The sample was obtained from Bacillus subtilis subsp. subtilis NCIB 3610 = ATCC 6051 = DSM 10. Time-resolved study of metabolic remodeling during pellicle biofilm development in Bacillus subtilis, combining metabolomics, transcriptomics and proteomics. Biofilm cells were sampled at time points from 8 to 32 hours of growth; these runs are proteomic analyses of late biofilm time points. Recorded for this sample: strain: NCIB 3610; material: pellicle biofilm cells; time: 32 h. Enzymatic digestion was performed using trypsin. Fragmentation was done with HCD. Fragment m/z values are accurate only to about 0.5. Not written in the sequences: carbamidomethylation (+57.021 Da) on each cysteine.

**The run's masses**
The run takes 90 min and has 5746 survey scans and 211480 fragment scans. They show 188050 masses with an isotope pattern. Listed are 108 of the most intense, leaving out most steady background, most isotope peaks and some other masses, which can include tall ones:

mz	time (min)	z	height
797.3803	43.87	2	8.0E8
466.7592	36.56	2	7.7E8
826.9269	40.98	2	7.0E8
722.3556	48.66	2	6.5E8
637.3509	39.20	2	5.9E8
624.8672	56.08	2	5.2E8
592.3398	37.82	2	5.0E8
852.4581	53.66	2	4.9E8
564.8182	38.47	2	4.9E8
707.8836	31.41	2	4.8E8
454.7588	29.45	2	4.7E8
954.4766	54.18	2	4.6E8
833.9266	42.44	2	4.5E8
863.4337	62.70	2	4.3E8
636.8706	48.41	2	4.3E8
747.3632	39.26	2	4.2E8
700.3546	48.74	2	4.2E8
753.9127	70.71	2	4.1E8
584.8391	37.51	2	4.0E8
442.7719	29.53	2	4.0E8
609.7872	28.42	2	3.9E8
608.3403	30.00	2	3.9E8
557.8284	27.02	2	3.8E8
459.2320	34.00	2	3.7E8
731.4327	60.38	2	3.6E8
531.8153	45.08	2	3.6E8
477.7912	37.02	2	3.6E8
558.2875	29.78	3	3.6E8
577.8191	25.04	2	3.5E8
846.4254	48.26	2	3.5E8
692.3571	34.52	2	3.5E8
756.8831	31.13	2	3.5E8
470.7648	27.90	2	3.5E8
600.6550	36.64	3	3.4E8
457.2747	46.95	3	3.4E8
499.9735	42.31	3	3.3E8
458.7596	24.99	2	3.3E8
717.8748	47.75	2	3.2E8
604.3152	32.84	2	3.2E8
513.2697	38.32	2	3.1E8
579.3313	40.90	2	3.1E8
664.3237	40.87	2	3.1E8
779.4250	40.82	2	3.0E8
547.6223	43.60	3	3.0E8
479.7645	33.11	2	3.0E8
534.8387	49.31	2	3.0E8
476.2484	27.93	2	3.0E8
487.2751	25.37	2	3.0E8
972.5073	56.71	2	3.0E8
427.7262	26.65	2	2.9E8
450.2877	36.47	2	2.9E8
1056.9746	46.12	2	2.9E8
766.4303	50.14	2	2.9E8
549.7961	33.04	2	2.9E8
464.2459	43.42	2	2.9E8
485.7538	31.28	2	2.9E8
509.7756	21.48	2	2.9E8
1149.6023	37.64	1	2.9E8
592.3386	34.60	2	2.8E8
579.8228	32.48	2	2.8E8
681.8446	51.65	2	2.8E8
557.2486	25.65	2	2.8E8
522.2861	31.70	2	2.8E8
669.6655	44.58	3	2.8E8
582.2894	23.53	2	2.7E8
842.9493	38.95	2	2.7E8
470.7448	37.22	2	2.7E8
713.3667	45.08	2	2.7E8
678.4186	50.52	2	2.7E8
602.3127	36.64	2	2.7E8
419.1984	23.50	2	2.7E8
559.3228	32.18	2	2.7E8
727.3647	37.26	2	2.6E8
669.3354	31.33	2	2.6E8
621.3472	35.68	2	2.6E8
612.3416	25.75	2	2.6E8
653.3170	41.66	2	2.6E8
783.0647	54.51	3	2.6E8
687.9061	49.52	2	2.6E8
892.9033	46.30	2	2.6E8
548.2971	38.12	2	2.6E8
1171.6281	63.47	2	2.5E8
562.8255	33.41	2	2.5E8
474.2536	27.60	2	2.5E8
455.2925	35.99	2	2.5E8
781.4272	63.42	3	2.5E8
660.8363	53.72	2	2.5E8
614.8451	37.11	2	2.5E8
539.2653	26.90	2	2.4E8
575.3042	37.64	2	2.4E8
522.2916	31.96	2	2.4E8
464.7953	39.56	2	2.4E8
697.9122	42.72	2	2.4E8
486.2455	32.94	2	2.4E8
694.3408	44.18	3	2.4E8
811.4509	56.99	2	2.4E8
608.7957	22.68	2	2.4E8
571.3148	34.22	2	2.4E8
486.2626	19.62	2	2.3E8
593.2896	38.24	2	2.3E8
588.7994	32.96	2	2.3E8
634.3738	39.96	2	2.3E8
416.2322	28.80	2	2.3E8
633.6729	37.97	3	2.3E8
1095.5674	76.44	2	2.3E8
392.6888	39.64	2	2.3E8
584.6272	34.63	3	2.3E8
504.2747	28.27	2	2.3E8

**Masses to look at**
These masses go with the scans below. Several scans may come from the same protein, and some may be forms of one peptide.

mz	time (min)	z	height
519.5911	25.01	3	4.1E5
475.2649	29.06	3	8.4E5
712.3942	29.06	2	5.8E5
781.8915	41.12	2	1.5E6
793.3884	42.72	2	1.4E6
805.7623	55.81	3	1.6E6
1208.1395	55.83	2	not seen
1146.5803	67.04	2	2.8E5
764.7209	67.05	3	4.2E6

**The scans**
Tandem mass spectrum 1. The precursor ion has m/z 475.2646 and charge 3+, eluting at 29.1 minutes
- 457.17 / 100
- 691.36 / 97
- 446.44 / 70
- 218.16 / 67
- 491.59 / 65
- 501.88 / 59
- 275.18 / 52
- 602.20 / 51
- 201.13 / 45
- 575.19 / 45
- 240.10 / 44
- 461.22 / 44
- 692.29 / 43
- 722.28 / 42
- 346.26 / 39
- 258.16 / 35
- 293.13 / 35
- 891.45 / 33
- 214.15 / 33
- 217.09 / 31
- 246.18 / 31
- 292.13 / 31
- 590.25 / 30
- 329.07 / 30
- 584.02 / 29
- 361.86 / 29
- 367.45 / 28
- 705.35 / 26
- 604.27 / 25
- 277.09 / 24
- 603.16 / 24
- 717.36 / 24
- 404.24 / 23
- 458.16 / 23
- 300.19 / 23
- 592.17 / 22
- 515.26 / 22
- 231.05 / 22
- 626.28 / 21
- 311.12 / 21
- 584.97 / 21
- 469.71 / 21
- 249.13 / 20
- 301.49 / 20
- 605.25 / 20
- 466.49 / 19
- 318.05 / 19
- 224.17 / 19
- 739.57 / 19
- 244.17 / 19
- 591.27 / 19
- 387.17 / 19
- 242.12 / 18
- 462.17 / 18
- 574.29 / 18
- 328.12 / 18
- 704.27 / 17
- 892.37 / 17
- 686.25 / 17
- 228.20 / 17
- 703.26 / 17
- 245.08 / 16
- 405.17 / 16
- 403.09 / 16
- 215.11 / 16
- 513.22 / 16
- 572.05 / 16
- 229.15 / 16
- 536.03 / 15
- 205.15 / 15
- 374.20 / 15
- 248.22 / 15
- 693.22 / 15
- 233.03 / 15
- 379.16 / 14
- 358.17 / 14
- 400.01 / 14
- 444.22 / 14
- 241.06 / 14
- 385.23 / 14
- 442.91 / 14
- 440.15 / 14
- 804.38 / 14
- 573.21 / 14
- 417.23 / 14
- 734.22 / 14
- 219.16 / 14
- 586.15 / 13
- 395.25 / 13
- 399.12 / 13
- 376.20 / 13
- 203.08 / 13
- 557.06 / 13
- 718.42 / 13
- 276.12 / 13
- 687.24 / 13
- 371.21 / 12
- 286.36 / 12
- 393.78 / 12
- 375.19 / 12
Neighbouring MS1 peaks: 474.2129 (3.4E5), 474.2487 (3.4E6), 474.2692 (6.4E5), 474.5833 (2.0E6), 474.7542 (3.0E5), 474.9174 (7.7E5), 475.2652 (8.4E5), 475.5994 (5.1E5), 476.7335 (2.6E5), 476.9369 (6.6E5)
Annotation:
y2+	275.18
y3+	374.20
y4+	461.22
y5+	590.25
y6+	691.36
y6++	346.26
y7+	804.38
y8+	891.45
y8++	446.44
b2+	242.12
b10++	575.19
y4-NH3+	444.22
b3-H2O+	387.17
b5-H2O+	602.20
a2+	214.15
y4+ 13C	462.17
b5-H2O+ 13C	603.16
y6+ 13C	692.29
y8+ 13C	892.37
Leading candidate: QIYQSITESVKK
Reliability: firm, 99%
Protein: Uncharacterized protein YeaA (yeaA, O34803)

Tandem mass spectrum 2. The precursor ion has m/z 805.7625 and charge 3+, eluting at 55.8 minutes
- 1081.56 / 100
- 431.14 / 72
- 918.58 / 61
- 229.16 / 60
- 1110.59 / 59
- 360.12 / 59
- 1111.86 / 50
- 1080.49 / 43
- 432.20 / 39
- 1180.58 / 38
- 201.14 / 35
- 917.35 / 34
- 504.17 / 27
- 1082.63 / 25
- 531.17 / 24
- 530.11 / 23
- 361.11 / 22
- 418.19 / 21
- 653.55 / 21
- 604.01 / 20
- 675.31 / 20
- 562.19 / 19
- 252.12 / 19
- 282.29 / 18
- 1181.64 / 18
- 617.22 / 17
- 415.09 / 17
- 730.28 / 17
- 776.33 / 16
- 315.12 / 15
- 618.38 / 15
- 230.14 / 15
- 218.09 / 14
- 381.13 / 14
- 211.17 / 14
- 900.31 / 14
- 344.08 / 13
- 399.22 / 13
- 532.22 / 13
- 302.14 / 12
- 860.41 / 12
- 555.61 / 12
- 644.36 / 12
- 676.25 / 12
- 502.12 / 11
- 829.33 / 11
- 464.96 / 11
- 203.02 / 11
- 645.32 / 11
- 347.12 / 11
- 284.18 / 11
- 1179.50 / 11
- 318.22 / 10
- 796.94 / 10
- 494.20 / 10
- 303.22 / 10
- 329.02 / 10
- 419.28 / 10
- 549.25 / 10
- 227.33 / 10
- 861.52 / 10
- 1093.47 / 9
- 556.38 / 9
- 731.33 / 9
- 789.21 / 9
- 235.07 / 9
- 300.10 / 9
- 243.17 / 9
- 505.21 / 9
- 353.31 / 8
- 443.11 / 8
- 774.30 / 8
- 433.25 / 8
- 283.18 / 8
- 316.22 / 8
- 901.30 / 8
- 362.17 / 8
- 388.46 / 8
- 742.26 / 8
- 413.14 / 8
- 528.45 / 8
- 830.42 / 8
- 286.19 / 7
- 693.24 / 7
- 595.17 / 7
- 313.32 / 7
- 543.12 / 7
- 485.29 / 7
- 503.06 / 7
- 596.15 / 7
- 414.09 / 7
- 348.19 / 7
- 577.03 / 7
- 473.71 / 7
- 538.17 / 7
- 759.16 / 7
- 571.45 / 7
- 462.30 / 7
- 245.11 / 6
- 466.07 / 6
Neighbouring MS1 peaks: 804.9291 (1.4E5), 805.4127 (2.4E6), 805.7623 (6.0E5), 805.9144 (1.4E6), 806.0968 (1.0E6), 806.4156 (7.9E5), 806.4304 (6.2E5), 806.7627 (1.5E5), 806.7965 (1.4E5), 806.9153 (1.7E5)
Annotation:
y3+	318.22
y5+	504.17
y6+	617.22
y7+	730.28
y8+	829.33
y11+	1110.59
b2+	252.12
b3+	415.09
b4+	562.19
b5+	675.31
b6+	776.33
b10++	604.01
y3-H2O+	300.10
y18-H2O++	918.58
b2-NH3+	235.07
b11++ or y13-H2O++	653.55
y5+ 13C	505.21
y7+ 13C	731.33
y8+ 13C	830.42
Leading candidate: NHYFLTSTQNVPLAVLLGENGK
Reliability: firm, 99%
Protein: Uncharacterized protein YeaA (yeaA, O34803)

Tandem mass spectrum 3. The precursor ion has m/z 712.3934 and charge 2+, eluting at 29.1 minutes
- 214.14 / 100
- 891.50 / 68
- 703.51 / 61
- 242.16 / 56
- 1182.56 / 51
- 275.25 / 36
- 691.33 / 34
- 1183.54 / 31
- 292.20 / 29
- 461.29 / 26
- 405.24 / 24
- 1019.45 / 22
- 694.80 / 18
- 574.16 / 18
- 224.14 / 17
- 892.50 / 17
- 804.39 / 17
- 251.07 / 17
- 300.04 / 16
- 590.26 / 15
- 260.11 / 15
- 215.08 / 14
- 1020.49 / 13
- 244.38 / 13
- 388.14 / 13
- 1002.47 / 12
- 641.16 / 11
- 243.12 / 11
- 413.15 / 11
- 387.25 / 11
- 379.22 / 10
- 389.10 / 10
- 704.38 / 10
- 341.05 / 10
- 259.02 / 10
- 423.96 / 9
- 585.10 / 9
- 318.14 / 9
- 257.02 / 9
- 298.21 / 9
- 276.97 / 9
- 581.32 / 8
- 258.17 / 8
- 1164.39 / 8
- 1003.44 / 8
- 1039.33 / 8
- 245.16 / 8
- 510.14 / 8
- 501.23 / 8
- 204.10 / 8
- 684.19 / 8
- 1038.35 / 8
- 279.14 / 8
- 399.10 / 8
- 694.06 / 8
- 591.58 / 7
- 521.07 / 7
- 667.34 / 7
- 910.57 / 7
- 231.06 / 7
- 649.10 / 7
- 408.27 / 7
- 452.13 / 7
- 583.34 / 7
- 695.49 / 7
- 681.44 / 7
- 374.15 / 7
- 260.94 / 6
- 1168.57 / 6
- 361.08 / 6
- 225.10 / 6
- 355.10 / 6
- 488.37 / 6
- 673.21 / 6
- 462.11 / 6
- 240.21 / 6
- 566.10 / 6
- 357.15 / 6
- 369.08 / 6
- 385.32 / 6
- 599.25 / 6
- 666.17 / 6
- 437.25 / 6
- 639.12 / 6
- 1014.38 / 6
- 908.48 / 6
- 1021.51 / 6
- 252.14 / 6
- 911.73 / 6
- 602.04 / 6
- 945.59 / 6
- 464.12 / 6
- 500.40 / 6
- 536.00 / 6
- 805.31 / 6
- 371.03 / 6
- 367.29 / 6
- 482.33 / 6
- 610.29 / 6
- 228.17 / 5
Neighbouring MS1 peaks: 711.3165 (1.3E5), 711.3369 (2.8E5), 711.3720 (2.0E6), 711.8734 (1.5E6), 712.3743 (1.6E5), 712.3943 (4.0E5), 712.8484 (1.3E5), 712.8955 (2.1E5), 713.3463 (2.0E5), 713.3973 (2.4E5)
Same neutral mass as scan 1, in a different charge state and at about the same time. The peaks in common include scan 1's b2+, y2+, y3+, y4+, y5+, y6+, y7+ and y8+.
Annotation:
y2+	275.25
y3+	374.15
y4+	461.29
y5+	590.26
y6+	691.33
y7+	804.39
y8+	891.50
y9+	1019.45
y10+	1182.56
b2+	242.16
b3+	405.24
y9-NH3+	1002.47
b2-H2O+	224.14
b3-H2O+	387.25
b3-NH3+	388.14
a2+	214.14
p-H2O++	703.51
y4+ 13C	462.11
y7+ 13C	805.31
y8+ 13C	892.50
y9-NH3+ 13C	1003.44
y9+ 13C	1020.49
y10+ 13C	1183.54
Leading candidate: QIYQSITESVKK
Reliability: firm, 99%
Protein: Uncharacterized protein YeaA (yeaA, O34803)

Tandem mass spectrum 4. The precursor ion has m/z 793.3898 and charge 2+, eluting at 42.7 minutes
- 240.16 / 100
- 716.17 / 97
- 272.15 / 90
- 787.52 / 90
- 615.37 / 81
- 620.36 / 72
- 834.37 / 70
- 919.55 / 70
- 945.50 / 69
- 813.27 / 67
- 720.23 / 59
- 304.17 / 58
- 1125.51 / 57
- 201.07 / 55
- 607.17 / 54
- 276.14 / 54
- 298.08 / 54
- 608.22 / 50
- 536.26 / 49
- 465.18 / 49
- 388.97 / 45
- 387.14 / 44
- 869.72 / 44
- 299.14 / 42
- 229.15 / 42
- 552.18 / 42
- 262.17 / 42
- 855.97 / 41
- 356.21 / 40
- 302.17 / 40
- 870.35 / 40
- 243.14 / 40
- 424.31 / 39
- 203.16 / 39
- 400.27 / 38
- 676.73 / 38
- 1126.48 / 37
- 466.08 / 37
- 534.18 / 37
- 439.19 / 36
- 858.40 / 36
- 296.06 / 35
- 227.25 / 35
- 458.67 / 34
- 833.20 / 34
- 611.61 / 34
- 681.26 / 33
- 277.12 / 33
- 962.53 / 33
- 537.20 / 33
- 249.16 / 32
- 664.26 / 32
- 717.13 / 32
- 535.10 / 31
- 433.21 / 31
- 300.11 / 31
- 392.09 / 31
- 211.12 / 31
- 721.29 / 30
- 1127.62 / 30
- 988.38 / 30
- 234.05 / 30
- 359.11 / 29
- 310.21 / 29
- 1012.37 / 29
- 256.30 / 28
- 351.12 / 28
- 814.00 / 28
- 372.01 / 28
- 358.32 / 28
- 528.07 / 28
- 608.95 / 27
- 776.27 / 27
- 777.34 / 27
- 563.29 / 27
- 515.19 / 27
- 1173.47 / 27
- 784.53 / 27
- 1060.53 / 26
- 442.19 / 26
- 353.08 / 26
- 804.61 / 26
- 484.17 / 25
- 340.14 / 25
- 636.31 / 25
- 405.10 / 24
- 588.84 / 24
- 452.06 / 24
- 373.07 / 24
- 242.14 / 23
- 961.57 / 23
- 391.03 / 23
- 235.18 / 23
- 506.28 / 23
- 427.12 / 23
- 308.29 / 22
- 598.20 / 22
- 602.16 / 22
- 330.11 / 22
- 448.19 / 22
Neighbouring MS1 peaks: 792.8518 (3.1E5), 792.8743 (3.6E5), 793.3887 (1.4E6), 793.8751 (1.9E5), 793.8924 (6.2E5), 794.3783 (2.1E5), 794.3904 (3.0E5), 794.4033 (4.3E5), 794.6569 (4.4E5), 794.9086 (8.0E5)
Annotation:
y3+	351.12
y4+	465.18
y5+	536.26
y7+	720.23
y9+	961.57
b2+	201.07
b3+	302.17
y2-H2O+	276.14
y4-NH3+	448.19
y6+ or b5-H2O+	607.17
p-H2O++	784.53
y7+ 13C	721.29
Leading candidate: AETCYQLLAANGFK
Reliability: good, 90%
Protein: Uncharacterized protein YeaA (yeaA, O34803)

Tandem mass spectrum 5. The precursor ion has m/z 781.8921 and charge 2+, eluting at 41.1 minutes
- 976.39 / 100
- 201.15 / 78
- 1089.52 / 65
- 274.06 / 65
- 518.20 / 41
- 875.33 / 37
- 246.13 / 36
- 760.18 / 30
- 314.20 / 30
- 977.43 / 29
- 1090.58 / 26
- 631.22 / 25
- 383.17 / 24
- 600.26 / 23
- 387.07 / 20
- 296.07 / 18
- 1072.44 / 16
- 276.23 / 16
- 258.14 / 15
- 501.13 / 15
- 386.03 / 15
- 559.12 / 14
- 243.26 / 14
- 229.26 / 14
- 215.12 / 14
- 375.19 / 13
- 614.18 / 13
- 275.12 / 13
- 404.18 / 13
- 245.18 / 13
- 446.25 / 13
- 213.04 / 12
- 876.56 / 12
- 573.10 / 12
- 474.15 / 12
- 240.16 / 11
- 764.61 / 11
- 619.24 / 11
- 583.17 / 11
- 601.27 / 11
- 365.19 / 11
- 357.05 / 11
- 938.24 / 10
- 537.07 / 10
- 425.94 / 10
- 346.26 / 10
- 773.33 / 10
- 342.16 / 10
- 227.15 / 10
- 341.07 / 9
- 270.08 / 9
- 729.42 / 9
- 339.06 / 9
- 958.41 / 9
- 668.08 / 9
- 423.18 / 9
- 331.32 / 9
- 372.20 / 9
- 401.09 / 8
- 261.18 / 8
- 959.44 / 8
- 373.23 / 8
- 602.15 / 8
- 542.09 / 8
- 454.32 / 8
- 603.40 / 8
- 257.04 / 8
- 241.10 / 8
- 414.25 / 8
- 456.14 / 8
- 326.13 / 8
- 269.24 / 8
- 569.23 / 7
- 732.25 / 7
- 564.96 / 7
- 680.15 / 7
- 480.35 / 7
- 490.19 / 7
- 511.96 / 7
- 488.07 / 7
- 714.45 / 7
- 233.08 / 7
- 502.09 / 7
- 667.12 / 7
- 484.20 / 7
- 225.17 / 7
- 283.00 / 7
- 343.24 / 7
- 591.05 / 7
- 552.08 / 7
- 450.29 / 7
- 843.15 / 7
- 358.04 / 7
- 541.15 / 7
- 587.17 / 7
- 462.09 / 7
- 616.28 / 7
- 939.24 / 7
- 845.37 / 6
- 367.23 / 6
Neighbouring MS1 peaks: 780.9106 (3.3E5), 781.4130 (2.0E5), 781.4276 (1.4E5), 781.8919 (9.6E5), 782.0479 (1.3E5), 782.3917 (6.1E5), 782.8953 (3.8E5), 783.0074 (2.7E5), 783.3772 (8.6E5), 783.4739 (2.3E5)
Annotation:
y2+	276.23
y3+	404.18
y4+	518.20
y5+	631.22
y6+	760.18
y7+	875.33
y8+	976.39
y9+	1089.52
b2+	201.15
b3+	314.20
b4+	474.15
b5+	587.17
y4-NH3+	501.13
y8-H2O+	958.41
y9-NH3+	1072.44
b3-H2O+	296.07
b4-H2O+	456.14
b5-H2O+	569.23
a4+	446.25
y8+ 13C	977.43
y9+ 13C	1090.58
Leading candidate: TVLCITDELNQEK
Reliability: firm, 99%
Protein: Uncharacterized protein YeaA (yeaA, O34803)

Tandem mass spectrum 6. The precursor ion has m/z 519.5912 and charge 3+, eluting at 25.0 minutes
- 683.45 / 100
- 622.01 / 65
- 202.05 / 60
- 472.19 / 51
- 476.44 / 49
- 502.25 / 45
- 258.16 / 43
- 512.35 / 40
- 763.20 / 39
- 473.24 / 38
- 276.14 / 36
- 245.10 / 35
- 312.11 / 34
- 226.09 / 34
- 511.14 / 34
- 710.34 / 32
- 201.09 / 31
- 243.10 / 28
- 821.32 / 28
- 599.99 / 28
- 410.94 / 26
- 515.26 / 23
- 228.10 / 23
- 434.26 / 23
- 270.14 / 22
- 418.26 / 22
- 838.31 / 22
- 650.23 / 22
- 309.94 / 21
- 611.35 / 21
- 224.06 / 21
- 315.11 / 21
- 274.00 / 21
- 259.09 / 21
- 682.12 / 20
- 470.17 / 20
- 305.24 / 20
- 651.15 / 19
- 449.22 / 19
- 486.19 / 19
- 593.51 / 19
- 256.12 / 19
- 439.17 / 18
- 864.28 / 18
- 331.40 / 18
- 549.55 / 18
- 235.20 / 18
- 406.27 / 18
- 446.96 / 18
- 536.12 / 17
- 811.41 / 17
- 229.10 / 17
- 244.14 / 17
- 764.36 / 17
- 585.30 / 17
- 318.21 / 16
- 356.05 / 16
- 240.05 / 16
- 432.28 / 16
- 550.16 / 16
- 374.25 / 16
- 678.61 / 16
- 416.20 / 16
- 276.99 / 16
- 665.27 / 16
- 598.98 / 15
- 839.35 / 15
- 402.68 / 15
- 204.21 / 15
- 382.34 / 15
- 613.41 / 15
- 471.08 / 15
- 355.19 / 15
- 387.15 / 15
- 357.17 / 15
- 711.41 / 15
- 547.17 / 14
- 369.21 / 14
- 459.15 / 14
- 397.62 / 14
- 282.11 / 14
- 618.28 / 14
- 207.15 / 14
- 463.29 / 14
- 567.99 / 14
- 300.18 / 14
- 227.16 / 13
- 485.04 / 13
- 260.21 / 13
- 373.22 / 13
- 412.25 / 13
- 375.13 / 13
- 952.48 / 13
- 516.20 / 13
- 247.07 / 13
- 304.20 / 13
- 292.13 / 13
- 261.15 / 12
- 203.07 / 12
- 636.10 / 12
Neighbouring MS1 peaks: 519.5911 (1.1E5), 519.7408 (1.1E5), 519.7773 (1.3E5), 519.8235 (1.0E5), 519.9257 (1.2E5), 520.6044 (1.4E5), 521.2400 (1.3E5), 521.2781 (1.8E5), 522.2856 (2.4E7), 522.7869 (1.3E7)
Annotation:
y2+	312.11
y3+	449.22
y4+	536.12
y5+	650.23
y6+	763.20
y7+	864.28
y8++	476.44
y10++	593.51
y11++	622.01
b2+	202.05
b3+	315.11
b5+	459.15
b8++	397.62
b10++	511.14
b10-H2O++	502.25
y6+ 13C	764.36
Leading candidate: SNIGSFSTLNSHHR
Reliability: firm, 99%
Protein: Uncharacterized protein YeaA (yeaA, O34803)

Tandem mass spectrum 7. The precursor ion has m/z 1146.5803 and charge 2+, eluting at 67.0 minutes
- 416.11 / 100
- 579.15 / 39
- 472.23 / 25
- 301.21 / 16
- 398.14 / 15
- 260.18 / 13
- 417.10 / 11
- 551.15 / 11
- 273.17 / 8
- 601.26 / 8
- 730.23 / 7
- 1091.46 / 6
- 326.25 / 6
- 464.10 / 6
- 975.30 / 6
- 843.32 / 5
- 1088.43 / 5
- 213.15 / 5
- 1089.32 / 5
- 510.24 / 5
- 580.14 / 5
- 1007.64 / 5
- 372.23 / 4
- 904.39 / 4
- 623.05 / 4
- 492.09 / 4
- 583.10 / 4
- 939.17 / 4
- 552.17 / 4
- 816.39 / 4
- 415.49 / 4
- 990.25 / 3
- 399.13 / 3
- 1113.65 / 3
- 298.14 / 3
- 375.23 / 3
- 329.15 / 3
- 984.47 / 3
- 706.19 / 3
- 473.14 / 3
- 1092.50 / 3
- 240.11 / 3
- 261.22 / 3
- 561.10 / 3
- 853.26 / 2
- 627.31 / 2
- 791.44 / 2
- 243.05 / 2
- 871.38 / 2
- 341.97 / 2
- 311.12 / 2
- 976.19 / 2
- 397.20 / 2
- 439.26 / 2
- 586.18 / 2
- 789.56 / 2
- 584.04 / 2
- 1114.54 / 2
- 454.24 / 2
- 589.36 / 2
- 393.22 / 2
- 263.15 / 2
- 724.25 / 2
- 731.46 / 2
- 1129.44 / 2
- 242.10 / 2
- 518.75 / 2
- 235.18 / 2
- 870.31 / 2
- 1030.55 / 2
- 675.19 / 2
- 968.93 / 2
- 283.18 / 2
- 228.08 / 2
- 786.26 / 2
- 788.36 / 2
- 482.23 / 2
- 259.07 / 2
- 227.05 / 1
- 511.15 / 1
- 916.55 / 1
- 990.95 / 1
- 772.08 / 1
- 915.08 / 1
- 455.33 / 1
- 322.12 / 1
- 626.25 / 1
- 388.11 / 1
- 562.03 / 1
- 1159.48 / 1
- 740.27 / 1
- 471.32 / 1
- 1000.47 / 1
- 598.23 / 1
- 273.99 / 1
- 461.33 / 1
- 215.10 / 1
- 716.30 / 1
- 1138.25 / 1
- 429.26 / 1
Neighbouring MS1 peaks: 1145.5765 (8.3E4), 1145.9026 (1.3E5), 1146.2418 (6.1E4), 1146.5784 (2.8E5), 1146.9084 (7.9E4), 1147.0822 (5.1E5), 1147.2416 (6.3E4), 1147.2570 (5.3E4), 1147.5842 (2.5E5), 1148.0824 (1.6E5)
Annotation:
y2+	260.18
y3+	375.23
y4+	472.23
y5+	601.26
y6+	730.23
y7+	843.32
y9+	1091.46
b3+	416.11
b4+	579.15
b7+	904.39
b8+	975.30
b9+	1088.43
y4-H2O+	454.24
b3-H2O+	398.14
b4-H2O+	561.10
a4+	551.15
b3-H2O+ 13C	399.13
b3+ 13C	417.10
y4+ 13C	473.14
b4+ 13C	580.14
b8+ 13C	976.19
y9+ 13C	1092.50
Leading candidate: DYHYPDLALLTFLEEPDIK
Reliability: firm, 99%
Protein: Uncharacterized protein YeaA (yeaA, O34803)

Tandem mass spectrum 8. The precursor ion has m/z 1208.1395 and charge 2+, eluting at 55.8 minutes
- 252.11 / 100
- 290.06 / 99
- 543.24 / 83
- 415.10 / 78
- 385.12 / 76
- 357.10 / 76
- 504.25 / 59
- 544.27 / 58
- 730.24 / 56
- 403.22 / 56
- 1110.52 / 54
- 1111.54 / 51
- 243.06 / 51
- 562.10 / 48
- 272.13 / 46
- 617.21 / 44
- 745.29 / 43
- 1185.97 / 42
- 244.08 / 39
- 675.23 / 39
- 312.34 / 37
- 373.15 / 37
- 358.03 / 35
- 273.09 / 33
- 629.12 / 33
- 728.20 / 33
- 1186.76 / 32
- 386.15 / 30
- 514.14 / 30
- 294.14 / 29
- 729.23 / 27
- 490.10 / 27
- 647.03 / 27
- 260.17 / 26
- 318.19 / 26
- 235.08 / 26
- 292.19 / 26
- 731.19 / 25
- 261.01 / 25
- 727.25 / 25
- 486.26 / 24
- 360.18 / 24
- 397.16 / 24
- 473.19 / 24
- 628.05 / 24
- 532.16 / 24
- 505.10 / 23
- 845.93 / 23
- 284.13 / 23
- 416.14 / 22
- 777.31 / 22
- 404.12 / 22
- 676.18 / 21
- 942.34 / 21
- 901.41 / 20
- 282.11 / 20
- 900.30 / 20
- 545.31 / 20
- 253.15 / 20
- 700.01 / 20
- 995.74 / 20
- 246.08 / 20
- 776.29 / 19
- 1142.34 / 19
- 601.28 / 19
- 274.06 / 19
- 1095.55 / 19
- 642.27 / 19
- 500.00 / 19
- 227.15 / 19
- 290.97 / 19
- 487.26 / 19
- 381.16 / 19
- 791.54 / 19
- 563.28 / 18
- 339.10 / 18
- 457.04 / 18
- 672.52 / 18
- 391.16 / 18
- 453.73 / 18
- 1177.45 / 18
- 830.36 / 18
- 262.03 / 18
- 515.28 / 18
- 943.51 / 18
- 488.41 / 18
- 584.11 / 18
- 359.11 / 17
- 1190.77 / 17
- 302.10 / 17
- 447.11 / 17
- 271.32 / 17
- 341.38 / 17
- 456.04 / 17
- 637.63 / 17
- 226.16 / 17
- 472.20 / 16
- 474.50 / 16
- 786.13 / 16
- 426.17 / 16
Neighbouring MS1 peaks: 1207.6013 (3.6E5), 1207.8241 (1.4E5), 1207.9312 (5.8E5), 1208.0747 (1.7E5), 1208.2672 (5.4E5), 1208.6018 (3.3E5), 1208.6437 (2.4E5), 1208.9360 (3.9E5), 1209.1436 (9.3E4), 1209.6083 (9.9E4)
The same neutral mass as scan 2, at another charge and at about the same time. Shared peaks include scan 2's b4+, b5+, b6+, y3+, y5+, y6+, y7+ and y11+.
Annotation:
y3+	318.19
y4+	447.11
y5+	504.25
y6+	617.21
y7+	730.24
y11+	1110.52
b2+	252.11
b3+	415.10
b4+	562.10
b5+	675.23
b6+	776.29
b2-NH3+	235.08
b3-H2O+	397.16
b3+ 13C	416.14
y5+ 13C	505.10
b4+ 13C	563.28
b5+ 13C	676.18
y7+ 13C	731.19
Leading candidate: NHYFLTSTQNVPLAVLLGENGK
Reliability: firm, 99%
Protein: Uncharacterized protein YeaA (yeaA, O34803)

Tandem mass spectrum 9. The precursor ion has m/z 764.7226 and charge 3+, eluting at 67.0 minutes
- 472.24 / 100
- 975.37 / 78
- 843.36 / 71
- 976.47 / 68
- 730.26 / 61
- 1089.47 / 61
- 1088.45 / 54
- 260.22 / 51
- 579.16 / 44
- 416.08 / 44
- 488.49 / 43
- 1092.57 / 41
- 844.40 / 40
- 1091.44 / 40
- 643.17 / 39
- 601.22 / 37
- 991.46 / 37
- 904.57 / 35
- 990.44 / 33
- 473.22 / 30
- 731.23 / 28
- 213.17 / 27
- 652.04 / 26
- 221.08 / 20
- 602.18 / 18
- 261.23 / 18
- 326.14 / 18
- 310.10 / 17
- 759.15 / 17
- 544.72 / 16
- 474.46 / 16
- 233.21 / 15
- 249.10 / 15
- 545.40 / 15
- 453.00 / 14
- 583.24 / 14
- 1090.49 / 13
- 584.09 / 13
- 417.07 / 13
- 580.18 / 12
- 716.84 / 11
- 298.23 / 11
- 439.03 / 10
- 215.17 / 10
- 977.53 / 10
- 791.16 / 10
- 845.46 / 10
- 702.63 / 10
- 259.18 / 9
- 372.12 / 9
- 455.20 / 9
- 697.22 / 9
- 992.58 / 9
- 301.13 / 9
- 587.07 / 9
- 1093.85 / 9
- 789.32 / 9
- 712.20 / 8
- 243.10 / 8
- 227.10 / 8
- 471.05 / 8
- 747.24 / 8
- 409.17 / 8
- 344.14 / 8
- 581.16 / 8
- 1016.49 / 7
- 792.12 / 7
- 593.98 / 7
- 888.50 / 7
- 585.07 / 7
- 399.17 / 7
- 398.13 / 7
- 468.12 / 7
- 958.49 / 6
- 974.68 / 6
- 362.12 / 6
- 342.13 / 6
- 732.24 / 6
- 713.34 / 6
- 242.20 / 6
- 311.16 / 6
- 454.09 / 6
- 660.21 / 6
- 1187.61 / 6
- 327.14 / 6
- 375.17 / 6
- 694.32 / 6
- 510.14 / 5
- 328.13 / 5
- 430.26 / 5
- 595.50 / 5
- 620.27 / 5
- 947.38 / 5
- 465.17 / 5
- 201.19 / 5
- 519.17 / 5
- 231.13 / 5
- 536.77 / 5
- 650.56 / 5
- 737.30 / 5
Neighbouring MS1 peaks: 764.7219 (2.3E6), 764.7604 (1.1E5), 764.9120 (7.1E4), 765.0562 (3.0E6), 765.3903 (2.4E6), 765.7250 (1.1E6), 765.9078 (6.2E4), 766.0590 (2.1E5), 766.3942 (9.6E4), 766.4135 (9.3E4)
The same neutral mass as scan 7, at another charge and at about the same time. The peaks in common include that scan's b9+, y2+, y3+, y4+, y5+, y6+, y7+ and y9+.
Annotation:
y2+	260.22
y3+	375.17
y4+	472.24
y5+	601.22
y5++	301.13
y6+	730.26
y7+	843.36
y8+	990.44
y9+	1091.44
y18++	1089.47
b3+	416.08
b4+	579.16
b6+	791.16
b8+	975.37
b8++	488.49
b9+	1088.45
b9++	544.72
b11++	652.04
y2-H2O+	242.20
y2-NH3+	243.10
y4-NH3+	455.20
y5-H2O+	583.24
b3-H2O+	398.13
a8+	947.38
b3+ 13C	417.07
y4+ 13C	473.22
b4+ 13C	580.18
y5+ 13C	602.18
y6+ 13C	731.23
y7+ 13C	844.40
Leading candidate: DYHYPDLALLTFLEEPDIK
Reliability: firm, 99%
Protein: Uncharacterized protein YeaA (yeaA, O34803)

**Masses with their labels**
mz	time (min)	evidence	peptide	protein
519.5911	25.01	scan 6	SNIGSFSTLNSHHR	yeaA
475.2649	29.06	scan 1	QIYQSITESVKK	yeaA
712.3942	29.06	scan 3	QIYQSITESVKK	yeaA
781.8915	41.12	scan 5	TVLCITDELNQEK	yeaA
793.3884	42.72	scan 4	AETCYQLLAANGFK	yeaA
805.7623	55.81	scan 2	NHYFLTSTQNVPLAVLLGENGK	yeaA
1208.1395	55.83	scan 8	NHYFLTSTQNVPLAVLLGENGK	yeaA
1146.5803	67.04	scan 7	DYHYPDLALLTFLEEPDIK	yeaA
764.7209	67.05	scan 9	DYHYPDLALLTFLEEPDIK	yeaA

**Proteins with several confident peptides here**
- Scans 1, 2, 3, 4, 5, 6, 7, 8 and 9: 6 peptides of Uncharacterized protein YeaA (yeaA, O34803). These scans cover residues 62-75, 149-170, 178-191, 220-231 and 234-265 of its 329 residues.